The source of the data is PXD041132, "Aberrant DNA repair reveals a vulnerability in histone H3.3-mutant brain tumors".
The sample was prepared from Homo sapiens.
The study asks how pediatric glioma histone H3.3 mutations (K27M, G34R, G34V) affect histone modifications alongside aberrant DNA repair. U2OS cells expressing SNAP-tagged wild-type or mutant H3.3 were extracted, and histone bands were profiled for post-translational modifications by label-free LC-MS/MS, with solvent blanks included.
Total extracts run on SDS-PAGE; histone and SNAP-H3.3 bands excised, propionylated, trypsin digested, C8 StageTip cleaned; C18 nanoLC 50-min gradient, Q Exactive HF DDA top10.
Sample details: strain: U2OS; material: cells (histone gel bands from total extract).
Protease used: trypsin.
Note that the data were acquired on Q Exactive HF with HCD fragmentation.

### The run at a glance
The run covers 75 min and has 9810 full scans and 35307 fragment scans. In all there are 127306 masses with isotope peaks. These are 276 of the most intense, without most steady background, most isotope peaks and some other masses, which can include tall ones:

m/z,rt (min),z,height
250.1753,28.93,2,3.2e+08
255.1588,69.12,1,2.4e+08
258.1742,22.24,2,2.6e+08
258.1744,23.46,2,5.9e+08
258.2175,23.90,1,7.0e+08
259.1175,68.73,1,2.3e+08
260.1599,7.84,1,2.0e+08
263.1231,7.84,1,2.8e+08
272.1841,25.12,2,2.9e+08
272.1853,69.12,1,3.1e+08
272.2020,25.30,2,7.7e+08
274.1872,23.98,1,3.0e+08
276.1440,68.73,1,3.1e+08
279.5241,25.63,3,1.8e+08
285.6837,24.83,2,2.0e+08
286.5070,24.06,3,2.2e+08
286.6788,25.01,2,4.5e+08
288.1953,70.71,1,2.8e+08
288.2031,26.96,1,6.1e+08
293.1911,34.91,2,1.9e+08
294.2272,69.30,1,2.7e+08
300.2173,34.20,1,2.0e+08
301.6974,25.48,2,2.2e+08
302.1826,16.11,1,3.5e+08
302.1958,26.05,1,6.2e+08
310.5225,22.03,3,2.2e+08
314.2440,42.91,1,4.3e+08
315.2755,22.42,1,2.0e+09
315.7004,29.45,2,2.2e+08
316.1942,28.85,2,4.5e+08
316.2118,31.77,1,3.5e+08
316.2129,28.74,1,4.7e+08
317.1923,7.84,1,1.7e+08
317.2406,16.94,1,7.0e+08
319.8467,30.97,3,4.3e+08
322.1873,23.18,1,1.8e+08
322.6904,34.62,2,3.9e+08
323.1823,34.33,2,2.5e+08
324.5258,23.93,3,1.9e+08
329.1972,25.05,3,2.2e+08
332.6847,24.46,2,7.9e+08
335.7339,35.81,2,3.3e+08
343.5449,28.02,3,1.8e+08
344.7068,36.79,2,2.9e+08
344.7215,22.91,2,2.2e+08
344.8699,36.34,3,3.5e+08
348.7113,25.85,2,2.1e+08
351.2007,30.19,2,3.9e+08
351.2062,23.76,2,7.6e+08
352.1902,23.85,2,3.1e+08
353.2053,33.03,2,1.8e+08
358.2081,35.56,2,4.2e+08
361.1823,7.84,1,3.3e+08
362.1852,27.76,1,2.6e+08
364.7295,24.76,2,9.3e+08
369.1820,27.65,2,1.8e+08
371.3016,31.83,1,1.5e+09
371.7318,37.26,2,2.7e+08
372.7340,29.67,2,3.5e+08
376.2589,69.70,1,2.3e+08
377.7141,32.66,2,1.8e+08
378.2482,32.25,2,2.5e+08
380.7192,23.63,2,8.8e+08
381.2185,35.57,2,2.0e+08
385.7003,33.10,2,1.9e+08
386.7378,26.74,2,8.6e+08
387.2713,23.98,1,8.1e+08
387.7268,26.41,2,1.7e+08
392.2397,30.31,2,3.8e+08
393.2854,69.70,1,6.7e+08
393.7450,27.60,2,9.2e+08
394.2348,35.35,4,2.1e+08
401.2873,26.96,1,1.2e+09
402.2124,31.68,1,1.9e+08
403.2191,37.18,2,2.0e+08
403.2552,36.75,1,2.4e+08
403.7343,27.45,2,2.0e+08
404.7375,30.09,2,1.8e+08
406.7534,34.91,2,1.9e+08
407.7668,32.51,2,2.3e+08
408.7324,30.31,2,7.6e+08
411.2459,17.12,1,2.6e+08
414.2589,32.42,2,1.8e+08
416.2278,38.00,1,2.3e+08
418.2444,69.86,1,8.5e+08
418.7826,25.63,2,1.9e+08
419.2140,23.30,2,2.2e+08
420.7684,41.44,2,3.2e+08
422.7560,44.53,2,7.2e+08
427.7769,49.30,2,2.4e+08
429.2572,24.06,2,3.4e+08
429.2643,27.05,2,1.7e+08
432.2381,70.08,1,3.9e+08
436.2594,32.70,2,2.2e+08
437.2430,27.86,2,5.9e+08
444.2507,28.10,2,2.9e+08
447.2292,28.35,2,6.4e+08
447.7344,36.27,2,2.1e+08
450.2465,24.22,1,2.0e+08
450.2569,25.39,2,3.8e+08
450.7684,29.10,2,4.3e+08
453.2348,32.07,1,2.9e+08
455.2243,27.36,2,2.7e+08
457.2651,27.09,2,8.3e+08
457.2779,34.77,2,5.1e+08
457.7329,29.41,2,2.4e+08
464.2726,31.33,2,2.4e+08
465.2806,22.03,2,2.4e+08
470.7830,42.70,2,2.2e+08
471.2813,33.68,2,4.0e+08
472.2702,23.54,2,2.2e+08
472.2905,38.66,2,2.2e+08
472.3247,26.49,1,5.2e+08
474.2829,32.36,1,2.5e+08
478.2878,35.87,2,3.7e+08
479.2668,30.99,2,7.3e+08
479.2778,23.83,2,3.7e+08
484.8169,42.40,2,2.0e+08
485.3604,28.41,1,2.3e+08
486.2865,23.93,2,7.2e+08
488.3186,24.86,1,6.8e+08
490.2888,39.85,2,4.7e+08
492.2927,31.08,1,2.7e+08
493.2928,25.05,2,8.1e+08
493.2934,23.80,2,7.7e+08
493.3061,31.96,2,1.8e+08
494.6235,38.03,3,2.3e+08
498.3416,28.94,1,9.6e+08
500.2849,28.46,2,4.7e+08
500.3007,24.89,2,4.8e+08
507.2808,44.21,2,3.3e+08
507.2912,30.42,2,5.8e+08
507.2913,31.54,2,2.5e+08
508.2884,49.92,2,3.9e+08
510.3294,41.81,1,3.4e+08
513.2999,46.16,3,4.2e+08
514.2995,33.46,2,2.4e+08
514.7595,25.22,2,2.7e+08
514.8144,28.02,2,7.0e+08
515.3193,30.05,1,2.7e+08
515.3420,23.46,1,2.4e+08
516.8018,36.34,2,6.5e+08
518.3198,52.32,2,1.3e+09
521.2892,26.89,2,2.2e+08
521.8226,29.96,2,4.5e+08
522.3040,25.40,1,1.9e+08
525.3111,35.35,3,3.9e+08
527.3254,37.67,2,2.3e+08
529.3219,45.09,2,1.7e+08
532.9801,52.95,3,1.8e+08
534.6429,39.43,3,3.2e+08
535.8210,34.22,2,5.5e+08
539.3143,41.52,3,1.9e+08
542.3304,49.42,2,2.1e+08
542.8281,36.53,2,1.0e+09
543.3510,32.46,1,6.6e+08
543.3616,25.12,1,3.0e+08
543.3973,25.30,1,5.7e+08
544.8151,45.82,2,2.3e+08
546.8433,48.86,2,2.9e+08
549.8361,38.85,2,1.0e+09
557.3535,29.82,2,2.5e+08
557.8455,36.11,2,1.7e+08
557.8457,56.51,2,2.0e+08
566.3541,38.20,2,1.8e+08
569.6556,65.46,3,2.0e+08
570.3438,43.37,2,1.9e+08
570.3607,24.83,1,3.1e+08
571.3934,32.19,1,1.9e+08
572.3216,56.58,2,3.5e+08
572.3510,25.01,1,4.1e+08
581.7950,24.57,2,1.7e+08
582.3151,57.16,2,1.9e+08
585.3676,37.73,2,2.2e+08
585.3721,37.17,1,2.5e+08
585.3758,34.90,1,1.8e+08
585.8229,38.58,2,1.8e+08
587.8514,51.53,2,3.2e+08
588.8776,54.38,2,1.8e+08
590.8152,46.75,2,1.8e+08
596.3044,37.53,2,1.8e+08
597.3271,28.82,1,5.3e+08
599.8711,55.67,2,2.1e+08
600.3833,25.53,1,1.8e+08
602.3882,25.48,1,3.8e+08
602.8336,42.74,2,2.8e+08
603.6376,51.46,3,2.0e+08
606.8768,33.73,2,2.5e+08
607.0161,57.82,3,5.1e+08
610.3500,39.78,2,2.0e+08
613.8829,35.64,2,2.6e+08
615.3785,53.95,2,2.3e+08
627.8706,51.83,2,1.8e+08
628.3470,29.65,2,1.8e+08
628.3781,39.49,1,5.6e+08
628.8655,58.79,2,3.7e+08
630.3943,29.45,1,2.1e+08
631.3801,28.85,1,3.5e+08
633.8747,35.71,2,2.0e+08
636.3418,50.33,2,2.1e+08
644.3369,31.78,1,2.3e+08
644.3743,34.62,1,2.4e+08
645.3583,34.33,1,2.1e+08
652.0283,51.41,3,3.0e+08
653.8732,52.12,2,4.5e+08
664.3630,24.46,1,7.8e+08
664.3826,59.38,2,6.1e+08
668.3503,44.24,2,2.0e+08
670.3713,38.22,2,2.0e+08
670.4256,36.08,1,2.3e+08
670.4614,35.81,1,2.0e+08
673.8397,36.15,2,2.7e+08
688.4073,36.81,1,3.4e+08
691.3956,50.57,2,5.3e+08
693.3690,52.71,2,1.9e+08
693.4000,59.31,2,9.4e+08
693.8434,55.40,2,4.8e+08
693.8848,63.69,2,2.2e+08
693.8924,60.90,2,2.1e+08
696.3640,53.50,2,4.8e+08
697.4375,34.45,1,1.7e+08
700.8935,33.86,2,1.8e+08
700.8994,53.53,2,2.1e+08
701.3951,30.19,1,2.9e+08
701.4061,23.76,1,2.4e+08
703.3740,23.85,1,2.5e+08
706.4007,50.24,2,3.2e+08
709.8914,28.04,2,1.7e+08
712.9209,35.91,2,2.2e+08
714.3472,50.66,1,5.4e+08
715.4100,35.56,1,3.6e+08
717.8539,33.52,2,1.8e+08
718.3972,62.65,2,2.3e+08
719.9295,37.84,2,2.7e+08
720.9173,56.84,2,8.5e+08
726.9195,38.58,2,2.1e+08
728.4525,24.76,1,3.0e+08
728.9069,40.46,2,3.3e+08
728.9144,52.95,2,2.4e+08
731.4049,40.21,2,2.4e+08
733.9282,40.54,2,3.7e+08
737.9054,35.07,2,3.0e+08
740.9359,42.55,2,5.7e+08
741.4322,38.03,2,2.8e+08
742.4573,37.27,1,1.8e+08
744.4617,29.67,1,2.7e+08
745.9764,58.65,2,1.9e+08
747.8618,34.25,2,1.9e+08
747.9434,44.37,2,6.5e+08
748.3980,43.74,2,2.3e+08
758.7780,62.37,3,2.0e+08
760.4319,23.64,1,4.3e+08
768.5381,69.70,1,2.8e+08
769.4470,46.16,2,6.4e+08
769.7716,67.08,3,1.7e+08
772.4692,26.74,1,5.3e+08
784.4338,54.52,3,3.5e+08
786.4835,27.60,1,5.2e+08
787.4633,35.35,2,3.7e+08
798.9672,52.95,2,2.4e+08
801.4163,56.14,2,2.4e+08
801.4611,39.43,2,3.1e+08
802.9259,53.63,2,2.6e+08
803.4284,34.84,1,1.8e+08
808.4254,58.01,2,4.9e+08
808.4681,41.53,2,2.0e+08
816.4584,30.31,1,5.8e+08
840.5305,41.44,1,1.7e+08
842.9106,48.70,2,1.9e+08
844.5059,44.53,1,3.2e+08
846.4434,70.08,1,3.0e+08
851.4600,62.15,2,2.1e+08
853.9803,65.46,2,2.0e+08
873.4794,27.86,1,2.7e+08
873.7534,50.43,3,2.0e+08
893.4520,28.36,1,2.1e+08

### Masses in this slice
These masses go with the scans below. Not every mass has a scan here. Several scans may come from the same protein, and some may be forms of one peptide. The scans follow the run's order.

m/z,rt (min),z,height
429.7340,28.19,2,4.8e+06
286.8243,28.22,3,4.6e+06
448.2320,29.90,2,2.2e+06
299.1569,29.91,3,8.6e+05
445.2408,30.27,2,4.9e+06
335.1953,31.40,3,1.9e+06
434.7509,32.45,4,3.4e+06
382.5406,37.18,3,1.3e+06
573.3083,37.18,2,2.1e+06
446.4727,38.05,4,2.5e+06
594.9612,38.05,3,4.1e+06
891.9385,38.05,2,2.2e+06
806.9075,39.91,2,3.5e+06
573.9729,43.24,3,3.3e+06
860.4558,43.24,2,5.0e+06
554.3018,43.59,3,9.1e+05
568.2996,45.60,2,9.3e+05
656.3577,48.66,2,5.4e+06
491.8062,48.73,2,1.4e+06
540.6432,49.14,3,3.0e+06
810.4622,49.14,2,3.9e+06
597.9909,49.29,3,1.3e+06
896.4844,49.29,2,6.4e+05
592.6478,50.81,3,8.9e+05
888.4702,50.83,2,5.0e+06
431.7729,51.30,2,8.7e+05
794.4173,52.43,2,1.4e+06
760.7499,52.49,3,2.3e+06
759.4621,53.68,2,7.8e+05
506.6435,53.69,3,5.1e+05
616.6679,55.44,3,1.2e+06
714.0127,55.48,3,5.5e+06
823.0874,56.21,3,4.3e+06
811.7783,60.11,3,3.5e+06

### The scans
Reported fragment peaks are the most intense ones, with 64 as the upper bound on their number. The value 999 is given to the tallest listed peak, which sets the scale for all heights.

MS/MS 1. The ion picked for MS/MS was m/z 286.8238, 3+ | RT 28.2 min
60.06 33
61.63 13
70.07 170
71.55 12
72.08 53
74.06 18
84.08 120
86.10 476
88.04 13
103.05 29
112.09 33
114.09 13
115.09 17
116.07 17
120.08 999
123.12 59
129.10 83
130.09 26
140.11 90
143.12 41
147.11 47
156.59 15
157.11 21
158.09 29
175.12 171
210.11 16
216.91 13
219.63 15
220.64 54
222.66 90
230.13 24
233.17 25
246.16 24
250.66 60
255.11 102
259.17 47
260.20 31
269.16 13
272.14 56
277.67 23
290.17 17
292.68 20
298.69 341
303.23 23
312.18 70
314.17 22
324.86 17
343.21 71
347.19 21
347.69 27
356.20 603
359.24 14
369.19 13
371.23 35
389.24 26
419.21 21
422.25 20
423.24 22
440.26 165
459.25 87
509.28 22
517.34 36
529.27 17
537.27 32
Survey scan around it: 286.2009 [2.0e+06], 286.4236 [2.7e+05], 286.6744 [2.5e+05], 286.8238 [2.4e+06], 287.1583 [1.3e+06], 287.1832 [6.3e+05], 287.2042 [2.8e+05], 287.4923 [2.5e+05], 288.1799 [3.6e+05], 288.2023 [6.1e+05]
Assignments: 175.12 is y1; 246.16 is y2; 343.21 is y3; 440.26 is y4; 220.64 is y4(2+); 298.69 is y5(2+); 356.20 is y6(2+); 419.21 is b3; 210.11 is b3(2+); 157.11 is y1-H2O; 158.09 is y1-NH3; 422.25 is y4-H2O; 423.24 is y4-NH3; 290.17 is y5-NH3(2+); 347.19 is y6-H2O(2+); 347.69 is y6-NH3(2+); 272.14 is internal DR; 70.07 is imm. P; 88.04 is imm. D; 112.09 is imm. R-NH3; 120.08 is imm. F
Call: FDRPPAR
Reliability: 0.99

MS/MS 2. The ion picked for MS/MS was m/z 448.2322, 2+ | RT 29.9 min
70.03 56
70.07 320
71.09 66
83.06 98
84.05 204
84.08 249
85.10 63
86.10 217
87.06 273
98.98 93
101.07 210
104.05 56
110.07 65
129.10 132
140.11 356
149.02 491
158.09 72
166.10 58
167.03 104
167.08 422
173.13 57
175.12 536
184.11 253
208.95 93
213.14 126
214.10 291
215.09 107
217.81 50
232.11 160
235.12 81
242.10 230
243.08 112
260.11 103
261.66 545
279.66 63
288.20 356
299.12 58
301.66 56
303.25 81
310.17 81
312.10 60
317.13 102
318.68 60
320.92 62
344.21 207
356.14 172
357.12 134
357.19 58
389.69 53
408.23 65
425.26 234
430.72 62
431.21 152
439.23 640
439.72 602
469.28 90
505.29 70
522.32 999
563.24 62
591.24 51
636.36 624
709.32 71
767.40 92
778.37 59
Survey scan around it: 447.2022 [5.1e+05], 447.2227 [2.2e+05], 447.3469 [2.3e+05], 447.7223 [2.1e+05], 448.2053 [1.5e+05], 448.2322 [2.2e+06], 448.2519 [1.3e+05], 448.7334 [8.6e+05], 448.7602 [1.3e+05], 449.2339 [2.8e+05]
Assignments: 175.12 is y1; 288.20 is y2; 425.26 is y3; 522.32 is y4; 261.66 is y4(2+); 636.36 is y5; 318.68 is y5(2+); 767.40 is y6; 260.11 is b2; 158.09 is y1-NH3; 408.23 is y3-NH3; 505.29 is y4-NH3; 310.17 is y5-NH3(2+); 242.10 is b2-H2O; 243.08 is b2-NH3; 356.14 is b3-H2O; 357.12 is b3-NH3; 101.07 is a1; 232.11 is a2; 439.23 is precursor-H2O(2+); 439.72 is precursor-NH3(2+); 235.12 is internal PH; 70.07 is imm. P; 84.05 is imm. Q-NH3; 86.10 is imm. L/I; 87.06 is imm. N; 104.05 is imm. M; 110.07 is imm. H
Call: QMNPHIR
Reliability: 0.99

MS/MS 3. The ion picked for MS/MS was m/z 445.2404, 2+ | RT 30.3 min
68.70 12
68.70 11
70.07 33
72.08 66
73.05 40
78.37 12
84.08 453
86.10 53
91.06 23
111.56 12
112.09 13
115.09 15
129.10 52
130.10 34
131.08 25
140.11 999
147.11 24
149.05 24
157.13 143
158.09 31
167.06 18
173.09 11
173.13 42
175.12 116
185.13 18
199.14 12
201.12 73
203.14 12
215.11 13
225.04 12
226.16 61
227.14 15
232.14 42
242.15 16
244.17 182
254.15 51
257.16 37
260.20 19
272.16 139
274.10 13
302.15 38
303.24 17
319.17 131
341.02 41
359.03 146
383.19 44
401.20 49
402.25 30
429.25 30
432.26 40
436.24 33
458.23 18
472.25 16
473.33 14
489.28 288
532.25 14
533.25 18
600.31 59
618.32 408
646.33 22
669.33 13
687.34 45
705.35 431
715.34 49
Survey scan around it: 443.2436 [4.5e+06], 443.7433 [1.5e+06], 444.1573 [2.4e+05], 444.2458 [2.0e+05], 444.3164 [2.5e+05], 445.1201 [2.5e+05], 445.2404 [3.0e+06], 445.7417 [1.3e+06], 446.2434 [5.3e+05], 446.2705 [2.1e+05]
Assignments: 175.12 is y1; 232.14 is y2; 319.17 is y3; 432.26 is y4; 489.28 is y5; 618.32 is y6; 705.35 is y7; 272.16 is b2; 401.20 is b3; 458.23 is b4; 158.09 is y1-NH3; 215.11 is y2-NH3; 302.15 is y3-NH3; 472.25 is y5-NH3; 600.31 is y6-H2O; 687.34 is y7-H2O; 254.15 is b2-H2O; 383.19 is b3-H2O; 157.13 is a1; 244.17 is a2; 436.24 is precursor-H2O(2+); 173.13 is internal LS-CO; 201.12 is internal LS; 274.10 is internal SEG; 86.10 is imm. L/I; 112.09 is imm. R-NH3
Call: K(+56.03)SEGLSGR
Reliability: 0.80
Could also be: (+56.03)-KSEGLSGR, 0.10
The site of the modification is ambiguous.

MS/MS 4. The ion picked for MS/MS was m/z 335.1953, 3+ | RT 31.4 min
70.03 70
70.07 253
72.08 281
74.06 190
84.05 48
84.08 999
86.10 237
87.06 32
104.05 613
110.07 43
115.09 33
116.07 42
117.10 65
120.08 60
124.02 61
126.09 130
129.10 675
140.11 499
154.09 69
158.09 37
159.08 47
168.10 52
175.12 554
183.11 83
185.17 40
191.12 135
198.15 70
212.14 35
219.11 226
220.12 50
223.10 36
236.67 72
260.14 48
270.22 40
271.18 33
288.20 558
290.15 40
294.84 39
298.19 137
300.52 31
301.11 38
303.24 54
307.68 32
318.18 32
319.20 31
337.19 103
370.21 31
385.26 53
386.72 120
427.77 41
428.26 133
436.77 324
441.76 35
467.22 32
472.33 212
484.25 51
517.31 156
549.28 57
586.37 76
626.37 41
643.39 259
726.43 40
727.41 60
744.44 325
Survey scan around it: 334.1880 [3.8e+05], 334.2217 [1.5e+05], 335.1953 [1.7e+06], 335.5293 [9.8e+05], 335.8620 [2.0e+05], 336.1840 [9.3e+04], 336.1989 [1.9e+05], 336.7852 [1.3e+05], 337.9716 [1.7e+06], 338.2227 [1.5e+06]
Assignments: 175.12 is y1; 288.20 is y2; 472.33 is y3; 236.67 is y3(2+); 586.37 is y4; 643.39 is y5; 744.44 is y6; 436.77 is y7(2+); 260.14 is b2; 158.09 is y1-NH3; 271.18 is y2-NH3; 626.37 is y5-NH3; 726.43 is y6-H2O; 727.41 is y6-NH3; 427.77 is y7-H2O(2+); 428.26 is y7-NH3(2+); 159.08 is internal TG; 74.06 is imm. T; 84.08 is imm. K-NH3; 86.10 is imm. L/I; 87.06 is imm. N; 104.05 is imm. M
Call: MKTGNK(+56.03)IR
Reliability: 0.90

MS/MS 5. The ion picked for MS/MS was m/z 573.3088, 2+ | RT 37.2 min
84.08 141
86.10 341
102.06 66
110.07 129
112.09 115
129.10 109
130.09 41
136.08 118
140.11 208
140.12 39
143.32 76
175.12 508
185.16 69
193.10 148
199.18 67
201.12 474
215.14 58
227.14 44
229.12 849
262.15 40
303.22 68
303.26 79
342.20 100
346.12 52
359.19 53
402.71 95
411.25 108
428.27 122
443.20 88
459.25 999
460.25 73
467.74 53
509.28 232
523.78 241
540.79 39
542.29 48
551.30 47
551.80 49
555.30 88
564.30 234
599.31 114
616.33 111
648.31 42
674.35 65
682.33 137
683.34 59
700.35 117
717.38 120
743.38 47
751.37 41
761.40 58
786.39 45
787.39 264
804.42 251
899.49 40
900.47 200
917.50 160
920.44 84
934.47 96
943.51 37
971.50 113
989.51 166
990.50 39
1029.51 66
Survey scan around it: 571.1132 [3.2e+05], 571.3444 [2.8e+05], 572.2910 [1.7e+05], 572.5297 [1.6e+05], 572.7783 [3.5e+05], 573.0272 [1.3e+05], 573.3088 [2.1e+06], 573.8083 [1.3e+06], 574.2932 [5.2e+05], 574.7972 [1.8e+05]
Assignments: 175.12 is y1; 428.27 is y3; 616.33 is y5; 717.38 is y6; 359.19 is y6(2+); 804.42 is y7; 402.71 is y7(2+); 917.50 is y8; 459.25 is y8(2+); 523.78 is y9(2+); 229.12 is b2; 342.20 is b3; 971.50 is b9; 411.25 is y3-NH3; 542.29 is y4-NH3; 599.31 is y5-NH3; 700.35 is y6-NH3; 787.39 is y7-NH3; 899.49 is y8-H2O; 900.47 is y8-NH3; 1029.51 is y9-NH3; 201.12 is a2; 943.51 is a9; 564.30 is precursor-H2O(2+); 86.10 is imm. L/I; 102.06 is imm. E; 112.09 is imm. R-NH3
Call: VELSTGMPRR
Reliability: 0.99

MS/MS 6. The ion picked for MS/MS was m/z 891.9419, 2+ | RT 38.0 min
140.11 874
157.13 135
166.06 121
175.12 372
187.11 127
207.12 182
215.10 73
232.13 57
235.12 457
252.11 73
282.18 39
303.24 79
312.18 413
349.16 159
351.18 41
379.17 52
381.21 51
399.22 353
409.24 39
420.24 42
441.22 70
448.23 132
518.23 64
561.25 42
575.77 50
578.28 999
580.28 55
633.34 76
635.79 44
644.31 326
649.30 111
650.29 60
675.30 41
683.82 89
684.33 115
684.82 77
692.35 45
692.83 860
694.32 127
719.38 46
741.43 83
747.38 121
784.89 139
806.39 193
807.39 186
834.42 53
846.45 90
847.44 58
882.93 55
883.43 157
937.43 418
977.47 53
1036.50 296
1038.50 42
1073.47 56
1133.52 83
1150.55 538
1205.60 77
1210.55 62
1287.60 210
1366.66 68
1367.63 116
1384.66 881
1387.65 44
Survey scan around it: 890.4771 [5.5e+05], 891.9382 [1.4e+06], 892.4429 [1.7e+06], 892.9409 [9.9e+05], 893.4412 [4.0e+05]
Assignments: 175.12 is y1; 312.18 is y2; 441.22 is y3; 578.28 is y4; 806.39 is y6; 937.43 is y7; 1036.50 is y8; 1150.55 is y9; 575.77 is y9(2+); 1287.60 is y10; 644.31 is y10(2+); 1384.66 is y11; 692.83 is y11(2+); 784.89 is y12(2+); 834.42 is y13(2+); 215.10 is b2; 399.22 is b3; 747.38 is b6; 846.45 is b7; 1205.60 is b10; 561.25 is y4-NH3; 675.30 is y5-H2O; 1133.52 is y9-NH3; 635.79 is y10-NH3(2+); 1367.63 is y11-NH3; 683.82 is y11-H2O(2+); 381.21 is b3-H2O; 187.11 is a2; 719.38 is a6; 882.93 is precursor-H2O(2+); 883.43 is precursor-NH3(2+); 207.12 is internal PH-CO; 235.12 is internal PH; 252.11 is internal HN; 282.18 is internal K(+56.03)P; 349.16 is internal PHN; 351.18 is internal HNV; 448.23 is internal PHNV; 684.33 is y11-H2O(2+) 13C
Call: DVK(+56.03)PHNVMIDHEHR
Reliability: 0.90

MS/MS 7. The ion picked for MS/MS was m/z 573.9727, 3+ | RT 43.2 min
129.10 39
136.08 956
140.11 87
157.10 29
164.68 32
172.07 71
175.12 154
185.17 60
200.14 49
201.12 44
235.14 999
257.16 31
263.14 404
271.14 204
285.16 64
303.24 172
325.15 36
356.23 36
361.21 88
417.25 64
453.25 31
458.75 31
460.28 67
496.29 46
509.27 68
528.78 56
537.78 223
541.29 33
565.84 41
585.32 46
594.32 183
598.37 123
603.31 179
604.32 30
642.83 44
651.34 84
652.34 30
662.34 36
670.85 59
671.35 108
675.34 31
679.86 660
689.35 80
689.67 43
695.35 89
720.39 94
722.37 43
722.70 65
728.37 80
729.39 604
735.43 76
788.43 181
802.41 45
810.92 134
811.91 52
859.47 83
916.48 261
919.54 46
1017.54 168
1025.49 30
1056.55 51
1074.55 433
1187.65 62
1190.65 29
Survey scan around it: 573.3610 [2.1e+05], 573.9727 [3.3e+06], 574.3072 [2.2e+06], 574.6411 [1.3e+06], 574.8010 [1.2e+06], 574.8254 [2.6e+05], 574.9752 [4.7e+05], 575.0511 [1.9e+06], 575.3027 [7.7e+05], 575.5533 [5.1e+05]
Assignments: 175.12 is y1; 417.25 is y3; 603.31 is y5; 788.43 is y7; 859.47 is y8; 916.48 is y9; 458.75 is y9(2+); 1017.54 is y10; 509.27 is y10(2+); 1074.55 is y11; 537.78 is y11(2+); 1187.65 is y12; 594.32 is y12(2+); 651.34 is y13(2+); 679.86 is y14(2+); 729.39 is y15(2+); 810.92 is y16(2+); 263.14 is b2; 652.34 is b14(2+); 1056.55 is y11-H2O; 528.78 is y11-H2O(2+); 585.32 is y12-H2O(2+); 642.83 is y13-NH3(2+); 670.85 is y14-H2O(2+); 671.35 is y14-NH3(2+); 720.39 is y15-H2O(2+); 802.41 is y16-NH3(2+); 235.14 is a2; 129.10 is internal VG-CO; 157.10 is internal VG; 172.07 is internal GN; 257.16 is internal AGK; 271.14 is internal VGN; 285.16 is internal GNL; 136.08 is imm. Y
Call: VYVGNLGTGAGKGELER
Reliability: 0.99

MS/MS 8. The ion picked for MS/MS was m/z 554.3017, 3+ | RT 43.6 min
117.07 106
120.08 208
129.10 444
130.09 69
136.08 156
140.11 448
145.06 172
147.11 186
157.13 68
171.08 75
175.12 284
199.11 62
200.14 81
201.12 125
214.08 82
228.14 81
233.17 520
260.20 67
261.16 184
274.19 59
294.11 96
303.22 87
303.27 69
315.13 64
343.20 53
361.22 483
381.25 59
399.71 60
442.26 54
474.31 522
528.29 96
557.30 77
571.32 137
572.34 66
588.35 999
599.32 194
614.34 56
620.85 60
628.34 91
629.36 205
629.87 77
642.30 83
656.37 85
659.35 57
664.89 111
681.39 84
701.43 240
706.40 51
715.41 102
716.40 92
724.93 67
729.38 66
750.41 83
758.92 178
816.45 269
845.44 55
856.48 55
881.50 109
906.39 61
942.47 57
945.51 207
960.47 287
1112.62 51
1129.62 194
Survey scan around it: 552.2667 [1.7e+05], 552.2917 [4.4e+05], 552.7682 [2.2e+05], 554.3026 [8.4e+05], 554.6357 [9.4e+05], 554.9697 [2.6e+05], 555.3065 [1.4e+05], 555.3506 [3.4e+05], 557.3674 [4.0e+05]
Assignments: 175.12 is y1; 274.19 is y2; 361.22 is y3; 474.31 is y4; 588.35 is y5; 701.43 is y6; 945.51 is y8; 1129.62 is y9; 629.36 is y10(2+); 664.89 is y11(2+); 715.41 is y12(2+); 758.92 is y13(2+); 145.06 is b2; 716.40 is b7; 845.44 is b8; 960.47 is b9; 571.32 is y5-NH3; 620.85 is y10-NH3(2+); 656.37 is y11-NH3(2+); 706.40 is y12-H2O(2+); 750.41 is y13-NH3(2+); 214.08 is b3-H2O; 315.13 is b4-H2O; 117.07 is a2; 200.14 is internal AK; 201.12 is internal LS; 228.14 is internal IN
Call: GSSTAKK(+56.03)EDINLSVR
Reliability: 0.85
Could also be: GSSTAK(+56.03)KEDINLSVR, 0.05
The site of the modification is ambiguous.

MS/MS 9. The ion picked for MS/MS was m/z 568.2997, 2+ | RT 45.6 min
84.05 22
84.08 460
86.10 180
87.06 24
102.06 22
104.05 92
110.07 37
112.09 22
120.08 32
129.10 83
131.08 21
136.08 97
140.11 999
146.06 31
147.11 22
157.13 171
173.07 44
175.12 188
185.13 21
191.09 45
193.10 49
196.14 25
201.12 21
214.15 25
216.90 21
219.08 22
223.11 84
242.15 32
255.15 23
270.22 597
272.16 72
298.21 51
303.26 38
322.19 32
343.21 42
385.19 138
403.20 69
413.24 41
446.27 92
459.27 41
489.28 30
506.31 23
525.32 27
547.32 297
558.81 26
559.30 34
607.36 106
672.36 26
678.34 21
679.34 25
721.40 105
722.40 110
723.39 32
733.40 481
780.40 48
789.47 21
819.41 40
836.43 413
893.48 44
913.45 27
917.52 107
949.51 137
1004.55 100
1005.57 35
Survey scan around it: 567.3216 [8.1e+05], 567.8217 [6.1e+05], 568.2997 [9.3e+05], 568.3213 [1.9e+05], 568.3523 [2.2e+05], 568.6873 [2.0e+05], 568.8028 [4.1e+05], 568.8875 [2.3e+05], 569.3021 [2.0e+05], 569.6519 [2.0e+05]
Assignments: 175.12 is y1; 446.27 is y3; 547.32 is y4; 733.40 is y5; 917.52 is y6; 459.27 is y6(2+); 1004.55 is y7; 219.08 is b2; 403.20 is b3; 385.19 is b3-H2O; 191.09 is a2; 559.30 is precursor-H2O(2+); 104.05 is imm. M; 112.09 is imm. R-NH3
Call: MSK(+56.03)WTSK(+56.03)R
Reliability: 0.90

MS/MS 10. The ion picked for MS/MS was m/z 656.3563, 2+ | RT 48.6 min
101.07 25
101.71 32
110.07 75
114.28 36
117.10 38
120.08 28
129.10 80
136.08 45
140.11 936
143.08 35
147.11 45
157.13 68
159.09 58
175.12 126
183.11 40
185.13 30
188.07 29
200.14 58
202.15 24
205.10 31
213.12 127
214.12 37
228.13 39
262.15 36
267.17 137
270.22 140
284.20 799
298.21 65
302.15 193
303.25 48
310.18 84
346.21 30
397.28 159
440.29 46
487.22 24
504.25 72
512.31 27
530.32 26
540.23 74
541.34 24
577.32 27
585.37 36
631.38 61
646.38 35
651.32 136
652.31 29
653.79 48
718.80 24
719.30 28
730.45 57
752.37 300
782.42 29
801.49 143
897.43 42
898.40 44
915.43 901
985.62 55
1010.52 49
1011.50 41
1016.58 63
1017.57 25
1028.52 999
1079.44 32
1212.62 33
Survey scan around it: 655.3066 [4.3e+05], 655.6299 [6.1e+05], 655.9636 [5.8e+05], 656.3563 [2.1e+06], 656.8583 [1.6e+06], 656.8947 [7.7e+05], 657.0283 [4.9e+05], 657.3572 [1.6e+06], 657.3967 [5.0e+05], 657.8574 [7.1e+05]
Assignments: 175.12 is y1; 262.15 is y2; 504.25 is y4; 651.32 is y5; 752.37 is y6; 915.43 is y7; 1028.52 is y8; 284.20 is b2; 397.28 is b3; 487.22 is y4-NH3; 897.43 is y7-H2O; 898.40 is y7-NH3; 1011.50 is y8-NH3; 267.17 is b2-NH3; 270.22 is internal K(+56.03)I-CO; 298.21 is internal K(+56.03)I; 101.07 is imm. Q; 120.08 is imm. F; 136.08 is imm. Y
Call: VK(+56.03)IYTFNQSR
Reliability: 0.90

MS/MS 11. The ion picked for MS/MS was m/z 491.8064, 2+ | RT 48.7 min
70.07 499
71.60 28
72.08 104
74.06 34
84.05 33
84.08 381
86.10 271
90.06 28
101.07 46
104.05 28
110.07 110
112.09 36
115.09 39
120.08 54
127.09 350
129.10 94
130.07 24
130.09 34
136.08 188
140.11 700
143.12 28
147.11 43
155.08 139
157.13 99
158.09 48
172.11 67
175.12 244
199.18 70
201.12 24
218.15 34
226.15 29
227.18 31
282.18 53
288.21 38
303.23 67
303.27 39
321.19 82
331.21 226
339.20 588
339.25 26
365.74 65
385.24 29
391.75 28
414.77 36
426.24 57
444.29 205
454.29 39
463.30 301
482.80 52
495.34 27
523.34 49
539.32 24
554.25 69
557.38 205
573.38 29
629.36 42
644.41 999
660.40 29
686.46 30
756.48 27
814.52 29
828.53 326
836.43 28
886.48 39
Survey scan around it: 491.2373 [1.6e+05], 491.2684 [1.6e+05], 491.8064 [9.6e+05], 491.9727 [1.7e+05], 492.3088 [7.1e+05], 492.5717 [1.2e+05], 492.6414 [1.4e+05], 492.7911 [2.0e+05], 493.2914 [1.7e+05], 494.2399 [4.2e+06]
Assignments: 175.12 is y1; 331.21 is y3; 444.29 is y4; 557.38 is y5; 644.41 is y6; 828.53 is y7; 414.77 is y7(2+); 463.30 is y8(2+); 155.08 is b2; 339.20 is b3; 426.24 is b4; 539.32 is b5; 158.09 is y1-NH3; 454.29 is y8-H2O(2+); 321.19 is b3-H2O; 127.09 is a2; 482.80 is precursor-H2O(2+); 199.18 is internal LI-CO; 201.12 is internal SL; 227.18 is internal LI; 282.18 is internal PK(+56.03); 385.24 is internal K(+56.03)SL; 70.07 is imm. P; 72.08 is imm. V; 86.10 is imm. L/I; 112.09 is imm. R-NH3
Call: GPK(+56.03)SLIGVR
Reliability: 0.90

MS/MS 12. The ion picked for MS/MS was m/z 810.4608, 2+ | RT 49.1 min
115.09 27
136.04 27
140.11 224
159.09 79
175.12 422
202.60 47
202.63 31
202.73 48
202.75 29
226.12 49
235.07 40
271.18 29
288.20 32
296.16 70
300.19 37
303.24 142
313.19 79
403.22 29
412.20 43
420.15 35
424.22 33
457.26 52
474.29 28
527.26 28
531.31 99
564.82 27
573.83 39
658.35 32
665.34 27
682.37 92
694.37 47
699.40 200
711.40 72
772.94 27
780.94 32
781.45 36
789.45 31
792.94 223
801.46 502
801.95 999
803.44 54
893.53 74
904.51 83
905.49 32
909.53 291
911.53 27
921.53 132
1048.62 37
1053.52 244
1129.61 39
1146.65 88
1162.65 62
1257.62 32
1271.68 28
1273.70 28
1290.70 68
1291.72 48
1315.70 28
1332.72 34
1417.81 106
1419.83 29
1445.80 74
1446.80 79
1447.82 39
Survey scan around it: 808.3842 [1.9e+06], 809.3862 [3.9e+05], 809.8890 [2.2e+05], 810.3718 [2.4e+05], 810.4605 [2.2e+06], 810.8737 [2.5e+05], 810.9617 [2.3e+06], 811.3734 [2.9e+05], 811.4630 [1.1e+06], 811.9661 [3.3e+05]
Assignments: 175.12 is y1; 288.20 is y2; 474.29 is y3; 699.40 is y5; 909.53 is y7; 313.19 is b2; 711.40 is b5; 921.53 is b7; 1146.65 is b9; 573.83 is b9(2+); 1332.72 is b10; 1445.80 is b11; 271.18 is y2-NH3; 457.26 is y3-NH3; 682.37 is y5-NH3; 1048.62 is y8-NH3; 1162.65 is y9-NH3; 1290.70 is y10-NH3; 296.16 is b2-NH3; 424.22 is b3-NH3; 694.37 is b5-NH3; 904.51 is b7-NH3; 1129.61 is b9-NH3; 564.82 is b9-H2O(2+); 1315.70 is b10-NH3; 658.35 is b10-NH3(2+); 893.53 is a7; 1417.81 is a11; 801.46 is precursor-H2O(2+); 801.95 is precursor-NH3(2+); 226.12 is internal PQ; 412.20 is internal PQW; 159.09 is imm. W; 1446.80 is b11 13C
Call: QK(+56.03)QNRPIPQWIR
Reliability: 0.90

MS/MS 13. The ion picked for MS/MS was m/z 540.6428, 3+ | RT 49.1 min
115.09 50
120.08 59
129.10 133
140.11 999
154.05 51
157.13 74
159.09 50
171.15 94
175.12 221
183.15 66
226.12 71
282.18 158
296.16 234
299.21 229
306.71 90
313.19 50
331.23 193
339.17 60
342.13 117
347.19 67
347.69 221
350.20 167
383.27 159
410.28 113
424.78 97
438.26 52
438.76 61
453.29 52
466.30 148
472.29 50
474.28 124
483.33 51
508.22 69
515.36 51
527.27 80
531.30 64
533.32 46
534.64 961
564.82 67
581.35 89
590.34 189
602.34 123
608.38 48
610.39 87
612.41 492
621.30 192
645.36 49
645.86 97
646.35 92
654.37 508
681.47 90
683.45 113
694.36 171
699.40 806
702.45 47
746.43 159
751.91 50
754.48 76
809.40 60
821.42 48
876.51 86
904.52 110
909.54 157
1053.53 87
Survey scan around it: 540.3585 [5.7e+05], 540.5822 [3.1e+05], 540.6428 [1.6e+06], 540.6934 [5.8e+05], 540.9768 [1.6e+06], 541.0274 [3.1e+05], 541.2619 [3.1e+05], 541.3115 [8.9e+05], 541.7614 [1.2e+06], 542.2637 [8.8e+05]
Same neutral mass as scan 12, in a different charge state and at about the same time. Shared peaks include that scan's b2, y1, y3, y5 and y7.
Assignments: 175.12 is y1; 474.28 is y3; 602.34 is y4; 699.40 is y5; 350.20 is y5(2+); 909.54 is y7; 533.32 is y8(2+); 590.34 is y9(2+); 654.37 is y10(2+); 746.43 is y11(2+); 313.19 is b2; 645.86 is y10-NH3(2+); 296.16 is b2-NH3; 694.36 is b5-NH3; 347.19 is b5-H2O(2+); 347.69 is b5-NH3(2+); 564.82 is b9-H2O(2+); 534.64 is precursor-H2O(3+); 226.12 is internal PQ; 159.09 is imm. W
Call: QK(+56.03)QNRPIPQWIR
Reliability: 0.90

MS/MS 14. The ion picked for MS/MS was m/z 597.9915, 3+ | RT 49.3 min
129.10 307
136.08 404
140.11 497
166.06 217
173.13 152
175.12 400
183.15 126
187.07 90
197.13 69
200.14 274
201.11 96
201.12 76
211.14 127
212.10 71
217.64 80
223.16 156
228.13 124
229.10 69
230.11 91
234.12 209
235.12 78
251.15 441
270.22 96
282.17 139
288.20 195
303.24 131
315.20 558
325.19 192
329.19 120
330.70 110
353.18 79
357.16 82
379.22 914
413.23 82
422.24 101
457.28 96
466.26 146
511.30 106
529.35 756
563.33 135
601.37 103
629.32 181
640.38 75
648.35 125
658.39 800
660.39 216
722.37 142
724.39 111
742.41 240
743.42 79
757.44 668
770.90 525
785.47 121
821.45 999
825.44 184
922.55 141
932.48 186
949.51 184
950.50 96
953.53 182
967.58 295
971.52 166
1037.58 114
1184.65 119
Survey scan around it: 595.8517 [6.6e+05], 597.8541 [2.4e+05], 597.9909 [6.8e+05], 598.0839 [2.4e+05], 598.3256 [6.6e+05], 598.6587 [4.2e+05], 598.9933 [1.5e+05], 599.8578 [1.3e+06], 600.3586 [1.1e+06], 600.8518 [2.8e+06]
Assignments: 175.12 is y1; 288.20 is y2; 529.35 is y4; 658.39 is y5; 821.45 is y6; 949.51 is y7; 187.07 is b2; 629.32 is b7; 742.41 is b8; 422.24 is b9(2+); 971.52 is b10; 640.38 is y5-H2O; 932.48 is y7-NH3; 466.26 is y7-H2O(2+); 825.44 is b9-H2O; 413.23 is b9-H2O(2+); 136.08 is imm. Y
Call: ADVKGGTLTQYEGK(+56.03)LR
Reliability: 0.90

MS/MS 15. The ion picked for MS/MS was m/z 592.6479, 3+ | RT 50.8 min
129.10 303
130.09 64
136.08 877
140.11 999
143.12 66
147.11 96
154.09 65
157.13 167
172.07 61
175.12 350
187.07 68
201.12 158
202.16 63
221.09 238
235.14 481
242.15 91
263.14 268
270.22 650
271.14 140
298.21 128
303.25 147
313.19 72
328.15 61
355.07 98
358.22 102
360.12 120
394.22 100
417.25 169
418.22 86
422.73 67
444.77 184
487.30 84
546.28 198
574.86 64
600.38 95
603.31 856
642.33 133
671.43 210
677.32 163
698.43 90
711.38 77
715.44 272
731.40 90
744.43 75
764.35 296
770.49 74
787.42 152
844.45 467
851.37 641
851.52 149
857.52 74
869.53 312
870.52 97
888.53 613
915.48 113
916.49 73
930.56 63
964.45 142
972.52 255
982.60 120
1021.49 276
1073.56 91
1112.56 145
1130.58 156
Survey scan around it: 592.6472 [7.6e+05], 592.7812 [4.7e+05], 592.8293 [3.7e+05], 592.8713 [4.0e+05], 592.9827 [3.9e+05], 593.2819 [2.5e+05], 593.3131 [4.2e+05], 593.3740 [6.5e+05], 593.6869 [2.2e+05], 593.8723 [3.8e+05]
Relative to scan 7, the neutral mass is about 56.03 Da heavier. The peaks in common include scan 7's b2, y1, y3 and y5. Shifted by that mass: scan 7's y7 to 844.45, y8 to 915.48, y9 to 972.52, y10 to 1073.56, y11 to 1130.58.
Assignments: 175.12 is y1; 417.25 is y3; 546.28 is y4; 603.31 is y5; 787.42 is y6; 394.22 is y6(2+); 844.45 is y7; 422.73 is y7(2+); 915.48 is y8; 972.52 is y9; 1073.56 is y10; 1130.58 is y11; 263.14 is b2; 1112.56 is y11-H2O; 235.14 is a2; 271.14 is internal VGN; 313.19 is internal AGK(+56.03); 136.08 is imm. Y
Call: VYVGNLGTGAGK(+56.03)GELER
Reliability: 0.90

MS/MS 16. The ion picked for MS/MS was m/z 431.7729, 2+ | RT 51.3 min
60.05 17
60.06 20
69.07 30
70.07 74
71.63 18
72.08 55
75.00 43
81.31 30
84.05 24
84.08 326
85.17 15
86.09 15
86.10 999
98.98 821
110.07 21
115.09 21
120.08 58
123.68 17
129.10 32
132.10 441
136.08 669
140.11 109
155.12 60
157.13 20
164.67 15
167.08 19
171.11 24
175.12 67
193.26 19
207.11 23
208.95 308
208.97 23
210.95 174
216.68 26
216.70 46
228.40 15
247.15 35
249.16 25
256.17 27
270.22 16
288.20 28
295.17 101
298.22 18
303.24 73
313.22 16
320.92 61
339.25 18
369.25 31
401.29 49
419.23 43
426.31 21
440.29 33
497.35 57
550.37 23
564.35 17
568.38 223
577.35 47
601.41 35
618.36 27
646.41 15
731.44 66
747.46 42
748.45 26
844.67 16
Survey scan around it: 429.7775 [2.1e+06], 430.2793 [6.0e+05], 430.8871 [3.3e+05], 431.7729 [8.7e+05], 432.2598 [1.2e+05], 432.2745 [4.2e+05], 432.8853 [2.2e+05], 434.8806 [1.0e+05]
Assignments: 132.10 is y1; 295.17 is y2; 313.22 is b2; 426.31 is b3; 497.35 is b4; 568.38 is b5; 731.44 is b6; 419.23 is y4-H2O; 550.37 is b5-H2O; 256.17 is internal LAA; 369.25 is internal K(+56.03)LA; 84.08 is imm. K-NH3; 86.10 is imm. L/I; 136.08 is imm. Y
Call: KK(+56.03)LAAYI
Reliability: 0.70
Could also be: K(+56.03)KLAAYI, 0.20
The site of the modification is ambiguous.

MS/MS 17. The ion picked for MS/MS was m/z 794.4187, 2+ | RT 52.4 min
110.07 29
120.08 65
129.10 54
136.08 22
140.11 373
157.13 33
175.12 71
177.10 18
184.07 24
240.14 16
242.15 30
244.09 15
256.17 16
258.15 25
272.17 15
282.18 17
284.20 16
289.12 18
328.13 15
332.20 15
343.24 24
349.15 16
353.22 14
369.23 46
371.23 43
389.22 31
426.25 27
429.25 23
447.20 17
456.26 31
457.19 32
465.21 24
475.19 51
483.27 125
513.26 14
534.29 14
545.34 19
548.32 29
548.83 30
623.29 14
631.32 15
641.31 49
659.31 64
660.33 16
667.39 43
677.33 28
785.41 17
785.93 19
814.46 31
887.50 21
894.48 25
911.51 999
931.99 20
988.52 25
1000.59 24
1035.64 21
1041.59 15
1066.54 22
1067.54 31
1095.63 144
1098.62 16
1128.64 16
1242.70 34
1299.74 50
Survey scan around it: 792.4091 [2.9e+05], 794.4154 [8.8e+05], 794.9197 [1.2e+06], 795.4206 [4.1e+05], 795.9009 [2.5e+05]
Assignments: 175.12 is y1; 272.17 is y2; 369.23 is y3; 483.27 is y5; 667.39 is y6; 814.46 is y7; 911.51 is y8; 456.26 is y8(2+); 1095.63 is y9; 548.32 is y9(2+); 1242.70 is y10; 289.12 is b4; 677.33 is b7; 894.48 is y8-NH3; 184.07 is b3-H2O; 328.13 is b5-H2O; 475.19 is b6-H2O; 659.31 is b7-H2O; 785.41 is precursor-H2O(2+); 242.15 is internal K(+56.03)G; 282.18 is internal K(+56.03)P; 332.20 is internal FK(+56.03); 349.15 is internal GSGF; 389.22 is internal GFK(+56.03); 429.25 is internal FK(+56.03)P; 120.08 is imm. F; 548.83 is y9(2+) 13C
Call: GSGSGFK(+56.03)PFK(+56.03)GGPPR
Reliability: 0.90

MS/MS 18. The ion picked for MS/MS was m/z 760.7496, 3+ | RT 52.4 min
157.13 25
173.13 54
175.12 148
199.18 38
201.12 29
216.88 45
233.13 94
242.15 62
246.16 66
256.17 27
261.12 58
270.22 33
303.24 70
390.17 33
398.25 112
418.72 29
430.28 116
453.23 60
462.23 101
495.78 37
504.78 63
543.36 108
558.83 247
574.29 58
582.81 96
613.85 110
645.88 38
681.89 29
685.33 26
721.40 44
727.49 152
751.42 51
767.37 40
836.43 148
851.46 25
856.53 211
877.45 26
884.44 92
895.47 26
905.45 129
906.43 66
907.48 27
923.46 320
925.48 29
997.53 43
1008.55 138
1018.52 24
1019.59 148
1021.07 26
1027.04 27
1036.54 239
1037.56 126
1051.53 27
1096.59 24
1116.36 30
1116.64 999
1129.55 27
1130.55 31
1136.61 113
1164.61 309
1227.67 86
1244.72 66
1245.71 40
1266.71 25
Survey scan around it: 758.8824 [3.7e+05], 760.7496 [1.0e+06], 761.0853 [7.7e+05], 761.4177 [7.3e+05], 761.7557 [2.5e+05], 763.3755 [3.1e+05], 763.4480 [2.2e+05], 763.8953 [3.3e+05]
Assignments: 175.12 is y1; 246.16 is y2; 430.28 is y3; 543.36 is y4; 727.49 is y5; 856.53 is y6; 1019.59 is y7; 1116.64 is y8; 558.83 is y8(2+); 242.15 is b2; 398.25 is b3; 721.40 is b6; 836.43 is b7; 418.72 is b7(2+); 923.46 is b8; 462.23 is b8(2+); 1036.54 is b9; 1164.61 is b10; 582.81 is b10(2+); 1227.67 is y9-NH3; 613.85 is y9-H2O(2+); 905.45 is b8-H2O; 906.43 is b8-NH3; 453.23 is b8-H2O(2+); 574.29 is b10-NH3(2+); 895.47 is a8; 1008.55 is a9; 1136.61 is a10; 173.13 is internal SI-CO; 201.12 is internal SI; 233.13 is internal PY-CO; 256.17 is internal K(+56.03)A; 261.12 is internal PY; 390.17 is internal PYE
Call: IQRPPEDSIQPYEK(+56.03)IK(+56.03)AR
Reliability: 0.90

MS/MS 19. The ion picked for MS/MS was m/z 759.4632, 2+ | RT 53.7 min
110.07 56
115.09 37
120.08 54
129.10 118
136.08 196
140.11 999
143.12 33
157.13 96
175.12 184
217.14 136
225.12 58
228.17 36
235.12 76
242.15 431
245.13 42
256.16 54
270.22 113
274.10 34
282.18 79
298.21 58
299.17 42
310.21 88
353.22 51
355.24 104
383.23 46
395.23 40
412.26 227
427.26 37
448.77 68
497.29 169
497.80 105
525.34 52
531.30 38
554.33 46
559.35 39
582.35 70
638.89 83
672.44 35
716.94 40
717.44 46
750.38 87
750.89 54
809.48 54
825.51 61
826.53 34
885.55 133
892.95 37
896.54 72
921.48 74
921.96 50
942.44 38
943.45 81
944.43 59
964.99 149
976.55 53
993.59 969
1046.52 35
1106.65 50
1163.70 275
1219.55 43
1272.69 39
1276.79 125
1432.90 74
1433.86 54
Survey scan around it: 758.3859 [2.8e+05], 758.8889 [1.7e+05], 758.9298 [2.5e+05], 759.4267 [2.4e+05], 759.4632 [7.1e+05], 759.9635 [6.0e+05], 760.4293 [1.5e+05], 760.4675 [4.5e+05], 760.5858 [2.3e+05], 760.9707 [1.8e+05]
Assignments: 175.12 is y1; 559.35 is y4; 672.44 is y5; 896.54 is y7; 448.77 is y7(2+); 993.59 is y8; 497.29 is y8(2+); 1106.65 is y9; 1163.70 is y10; 582.35 is y10(2+); 1276.79 is y11; 638.89 is y11(2+); 242.15 is b2; 355.24 is b3; 412.26 is b4; 525.34 is b5; 976.55 is y8-NH3; 225.12 is b2-NH3; 395.23 is b4-NH3; 235.12 is internal PH; 270.22 is internal K(+56.03)I-CO; 298.21 is internal K(+56.03)I; 110.07 is imm. H
Call: GK(+56.03)IGLPHSIK(+56.03)LSR
Reliability: 0.90

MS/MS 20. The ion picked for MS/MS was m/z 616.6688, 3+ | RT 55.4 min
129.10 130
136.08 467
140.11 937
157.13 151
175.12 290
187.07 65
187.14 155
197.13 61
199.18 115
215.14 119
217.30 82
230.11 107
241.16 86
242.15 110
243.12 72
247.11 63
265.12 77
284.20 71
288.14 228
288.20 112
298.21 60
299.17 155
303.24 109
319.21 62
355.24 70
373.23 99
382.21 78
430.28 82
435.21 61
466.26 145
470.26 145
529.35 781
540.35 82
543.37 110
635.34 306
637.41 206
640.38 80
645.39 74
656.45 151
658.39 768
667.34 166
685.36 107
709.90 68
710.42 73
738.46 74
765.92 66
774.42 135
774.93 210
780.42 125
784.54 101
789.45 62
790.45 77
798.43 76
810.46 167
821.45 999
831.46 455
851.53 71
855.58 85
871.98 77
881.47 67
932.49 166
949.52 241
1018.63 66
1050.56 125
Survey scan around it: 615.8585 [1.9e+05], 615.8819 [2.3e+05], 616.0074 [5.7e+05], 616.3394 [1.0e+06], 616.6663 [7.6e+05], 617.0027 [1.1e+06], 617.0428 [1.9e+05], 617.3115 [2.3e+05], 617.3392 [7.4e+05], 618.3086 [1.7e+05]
Compared with scan 14, this peptide measures about 56.03 Da heavier. The peaks in common include that scan's b2, y1, y2, y4, y5, y6 and y7. Moved by the same mass: that scan's b7 to 685.36, b8 to 798.43.
Assignments: 175.12 is y1; 288.20 is y2; 529.35 is y4; 658.39 is y5; 821.45 is y6; 949.52 is y7; 1050.56 is y8; 831.46 is y14(2+); 187.07 is b2; 470.26 is b4; 685.36 is b7; 798.43 is b8; 640.38 is y5-H2O; 932.49 is y7-NH3; 466.26 is y7-H2O(2+); 667.34 is b7-H2O; 780.42 is b8-H2O; 881.47 is b9-H2O; 187.14 is internal TL-CO; 197.13 is internal TL-H2O; 215.14 is internal TL; 230.11 is internal TQ; 242.15 is internal K(+56.03)G; 284.20 is internal VK(+56.03); 298.21 is internal K(+56.03)L; 299.17 is internal K(+56.03)GG; 355.24 is internal GK(+56.03)L; 136.08 is imm. Y
Call: ADVK(+56.03)GGTLTQYEGK(+56.03)LR
Reliability: 0.85

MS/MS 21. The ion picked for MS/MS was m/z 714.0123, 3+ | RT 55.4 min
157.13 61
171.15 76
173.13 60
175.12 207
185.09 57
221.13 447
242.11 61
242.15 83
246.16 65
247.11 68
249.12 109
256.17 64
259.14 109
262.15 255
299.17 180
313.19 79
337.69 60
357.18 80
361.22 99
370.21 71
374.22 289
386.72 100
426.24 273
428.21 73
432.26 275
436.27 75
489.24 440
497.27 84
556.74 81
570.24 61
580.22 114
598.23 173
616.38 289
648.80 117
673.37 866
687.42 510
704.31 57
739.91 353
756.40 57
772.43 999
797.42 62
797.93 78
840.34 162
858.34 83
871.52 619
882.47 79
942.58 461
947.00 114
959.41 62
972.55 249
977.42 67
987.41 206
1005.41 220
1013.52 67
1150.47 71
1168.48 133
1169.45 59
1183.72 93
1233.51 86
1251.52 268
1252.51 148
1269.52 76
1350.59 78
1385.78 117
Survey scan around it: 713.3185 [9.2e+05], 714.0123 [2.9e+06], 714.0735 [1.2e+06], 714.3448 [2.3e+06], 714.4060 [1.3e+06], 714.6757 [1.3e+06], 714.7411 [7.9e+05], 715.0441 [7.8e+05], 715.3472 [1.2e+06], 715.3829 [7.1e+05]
Assignments: 175.12 is y1; 246.16 is y2; 374.22 is y3; 489.24 is y4; 673.37 is y5; 772.43 is y6; 386.72 is y6(2+); 972.55 is y8; 598.23 is b5; 858.34 is b7; 1005.41 is b8; 1168.48 is b9; 1269.52 is b10; 580.22 is b5-H2O; 840.34 is b7-H2O; 987.41 is b8-H2O; 1150.47 is b9-H2O; 1251.52 is b10-H2O; 1350.59 is b11-H2O; 570.24 is a5; 977.42 is a8; 428.21 is internal K(+56.03)DQ
Call: EAMEHPYFYTVVK(+56.03)DQAR
Reliability: 0.90

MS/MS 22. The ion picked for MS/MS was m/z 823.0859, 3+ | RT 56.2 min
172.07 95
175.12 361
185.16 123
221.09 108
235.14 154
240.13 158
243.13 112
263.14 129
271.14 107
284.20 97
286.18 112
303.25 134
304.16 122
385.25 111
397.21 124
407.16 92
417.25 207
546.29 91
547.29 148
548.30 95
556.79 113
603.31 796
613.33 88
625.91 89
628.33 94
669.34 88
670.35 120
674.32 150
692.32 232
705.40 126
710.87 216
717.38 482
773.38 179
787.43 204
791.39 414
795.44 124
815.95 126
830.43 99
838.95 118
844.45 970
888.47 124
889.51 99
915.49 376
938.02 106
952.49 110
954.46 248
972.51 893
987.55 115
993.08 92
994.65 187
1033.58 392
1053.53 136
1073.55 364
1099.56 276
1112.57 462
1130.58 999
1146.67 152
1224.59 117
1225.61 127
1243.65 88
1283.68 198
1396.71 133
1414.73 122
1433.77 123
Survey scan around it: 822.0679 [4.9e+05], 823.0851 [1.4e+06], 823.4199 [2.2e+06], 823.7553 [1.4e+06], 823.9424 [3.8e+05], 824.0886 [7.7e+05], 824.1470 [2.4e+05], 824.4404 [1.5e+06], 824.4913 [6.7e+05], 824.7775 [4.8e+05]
Compared with scan 15, the neutral mass is about 691.31 Da heavier. Shared peaks include scan 15's y4, y5, y6, y7, y8, y9, y10 and y11. Moved by the same mass: scan 15's b2 to 954.46 (b8 here).
Assignments: 175.12 is y1; 304.16 is y2; 417.25 is y3; 546.29 is y4; 603.31 is y5; 787.43 is y6; 844.45 is y7; 915.49 is y8; 972.51 is y9; 1073.55 is y10; 1130.58 is y11; 1414.73 is y14; 888.47 is y17(2+); 221.09 is b2; 407.16 is b4; 692.32 is b6; 791.39 is b7; 954.46 is b8; 1053.53 is b9; 1224.59 is b11; 669.34 is b12(2+); 1112.57 is y11-H2O; 556.79 is y11-H2O(2+); 613.33 is y12-H2O(2+); 670.35 is y13-H2O(2+); 1396.71 is y14-H2O; 674.32 is b6-H2O; 773.38 is b7-H2O; 952.49 is b19-H2O(2+); 172.07 is internal GN; 235.14 is internal VY-CO; 243.13 is internal EL; 263.14 is internal VY; 271.14 is internal VGN; 284.20 is internal K(+56.03)V; 286.18 is internal TK(+56.03); 385.25 is internal TK(+56.03)V
Call: YGGETK(+56.03)VYVGNLGTGAGK(+56.03)GELER
Reliability: 0.90

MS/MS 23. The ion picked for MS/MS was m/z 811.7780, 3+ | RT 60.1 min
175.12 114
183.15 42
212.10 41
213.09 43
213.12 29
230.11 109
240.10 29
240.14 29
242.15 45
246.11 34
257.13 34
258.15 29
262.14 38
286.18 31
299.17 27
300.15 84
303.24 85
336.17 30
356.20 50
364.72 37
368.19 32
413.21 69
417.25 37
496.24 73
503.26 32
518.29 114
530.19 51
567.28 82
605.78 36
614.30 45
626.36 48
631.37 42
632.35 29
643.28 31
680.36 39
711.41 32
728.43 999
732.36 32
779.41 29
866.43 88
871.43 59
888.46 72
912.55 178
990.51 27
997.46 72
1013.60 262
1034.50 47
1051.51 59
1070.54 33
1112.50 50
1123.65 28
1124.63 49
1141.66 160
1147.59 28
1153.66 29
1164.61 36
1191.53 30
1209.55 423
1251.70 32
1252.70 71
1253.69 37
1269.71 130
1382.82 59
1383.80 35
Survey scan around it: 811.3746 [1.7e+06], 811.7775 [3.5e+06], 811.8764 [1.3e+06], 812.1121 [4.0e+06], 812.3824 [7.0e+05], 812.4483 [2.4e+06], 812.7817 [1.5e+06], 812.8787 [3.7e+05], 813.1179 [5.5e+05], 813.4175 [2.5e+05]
Assignments: 175.12 is y1; 417.25 is y3; 518.29 is y4; 631.37 is y5; 728.43 is y6; 364.72 is y6(2+); 912.55 is y7; 1013.60 is y8; 1141.66 is y9; 1269.71 is y10; 1382.82 is y11; 258.15 is b3; 888.46 is b8; 1051.51 is b9; 1164.61 is b10; 711.41 is y6-NH3; 1123.65 is y9-H2O; 1124.63 is y9-NH3; 1251.70 is y10-H2O; 1252.70 is y10-NH3; 626.36 is y10-H2O(2+); 240.14 is b3-H2O; 368.19 is b4-H2O; 871.43 is b8-NH3; 1034.50 is b9-NH3; 1147.59 is b10-NH3; 212.10 is internal TQ-H2O; 230.11 is internal TQ; 242.15 is internal IQ; 257.13 is internal QQ; 286.18 is internal TK(+56.03); 299.17 is internal NK(+56.03); 356.20 is internal GNK(+56.03); 503.26 is internal FGNK(+56.03)
Call: GVTQFGNK(+56.03)YIQQTK(+56.03)PLTLER
Reliability: 0.90

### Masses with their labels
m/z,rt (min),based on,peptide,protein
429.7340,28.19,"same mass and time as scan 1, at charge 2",FDRPPAR,SRSF7
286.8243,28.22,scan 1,FDRPPAR,SRSF7
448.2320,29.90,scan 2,QMNPHIR,UBA1
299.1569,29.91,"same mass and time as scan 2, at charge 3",QMNPHIR,UBA1
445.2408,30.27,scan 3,K(+56.03)SEGLSGR (site uncertain),TRIP13
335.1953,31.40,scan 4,MKTGNK(+56.03)IR,RPL39P5 (or a close relative)
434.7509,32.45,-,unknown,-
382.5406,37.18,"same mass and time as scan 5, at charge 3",VELSTGMPRR,SRSF7
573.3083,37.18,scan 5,VELSTGMPRR,SRSF7
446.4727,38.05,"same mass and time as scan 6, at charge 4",DVK(+56.03)PHNVMIDHEHR,CSNK2A1 (or a close relative)
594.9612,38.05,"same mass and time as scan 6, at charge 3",DVK(+56.03)PHNVMIDHEHR,CSNK2A1 (or a close relative)
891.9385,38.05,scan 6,DVK(+56.03)PHNVMIDHEHR,CSNK2A1 (or a close relative)
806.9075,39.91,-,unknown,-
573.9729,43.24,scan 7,VYVGNLGTGAGKGELER,SRSF7
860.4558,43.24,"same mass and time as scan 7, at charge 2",VYVGNLGTGAGKGELER,SRSF7
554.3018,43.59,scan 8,GSSTAKK(+56.03)EDINLSVR (site uncertain),TRIP13
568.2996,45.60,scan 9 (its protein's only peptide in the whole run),MSK(+56.03)WTSK(+56.03)R,MRPL41 (rests on one peptide)
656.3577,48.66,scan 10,VK(+56.03)IYTFNQSR,UGP2
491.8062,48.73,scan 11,GPK(+56.03)SLIGVR,UGP2
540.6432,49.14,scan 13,QK(+56.03)QNRPIPQWIR,RPL39P5 (or a close relative)
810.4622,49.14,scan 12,QK(+56.03)QNRPIPQWIR,RPL39P5 (or a close relative)
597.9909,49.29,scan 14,ADVKGGTLTQYEGK(+56.03)LR,UGP2
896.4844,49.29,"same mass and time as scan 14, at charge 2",ADVKGGTLTQYEGK(+56.03)LR,UGP2
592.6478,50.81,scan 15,VYVGNLGTGAGK(+56.03)GELER,SRSF7
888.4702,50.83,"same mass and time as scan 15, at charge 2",VYVGNLGTGAGK(+56.03)GELER,SRSF7
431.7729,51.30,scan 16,KK(+56.03)LAAYI (site uncertain),TRIP13
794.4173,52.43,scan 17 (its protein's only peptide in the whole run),GSGSGFK(+56.03)PFK(+56.03)GGPPR,SLTM (rests on one peptide)
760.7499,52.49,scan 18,IQRPPEDSIQPYEK(+56.03)IK(+56.03)AR,UGP2
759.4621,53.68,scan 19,GK(+56.03)IGLPHSIK(+56.03)LSR,RBM39
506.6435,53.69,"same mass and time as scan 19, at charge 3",GK(+56.03)IGLPHSIK(+56.03)LSR,RBM39
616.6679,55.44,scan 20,ADVK(+56.03)GGTLTQYEGK(+56.03)LR,UGP2
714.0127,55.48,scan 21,EAMEHPYFYTVVK(+56.03)DQAR,CSNK2A1 (or a close relative)
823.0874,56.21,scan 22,YGGETK(+56.03)VYVGNLGTGAGK(+56.03)GELER,SRSF7
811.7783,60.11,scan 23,GVTQFGNK(+56.03)YIQQTK(+56.03)PLTLER,NUDT21

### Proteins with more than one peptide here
- Scans 1, 5, 7, 15 and 22: 4 peptides of Serine/arginine-rich splicing factor 7 (SRSF7, Q16629). These scans cover residues 7-29, 79-88 and 91-97 of its 238 residues.
- Scans 3, 8 and 16: 3 peptides of Pachytene checkpoint protein 2 homolog (TRIP13, Q15645). These scans cover residues 29-43, 379-386 and 426-432 of its 432 residues.
- Scans 4, 12 and 13: 2 peptides of Putative ribosomal protein eL39-like 5 (RPL39P5, Q59GN2). These scans cover residues 17-36 of its 51 residues. Each could also come from a close relative.
- Scans 6 and 21: 2 peptides of Casein kinase II subunit alpha (CSNK2A1, P68400). These scans cover residues 156-169 and 317-333 of its 391 residues. Each could also come from a close relative.
- Scans 10, 11, 14, 18 and 20: 4 peptides of UTP--glucose-1-phosphate uridylyltransferase (UGP2, Q16851). These scans cover residues 78-95, 125-133, 183-192 and 288-303 of its 508 residues.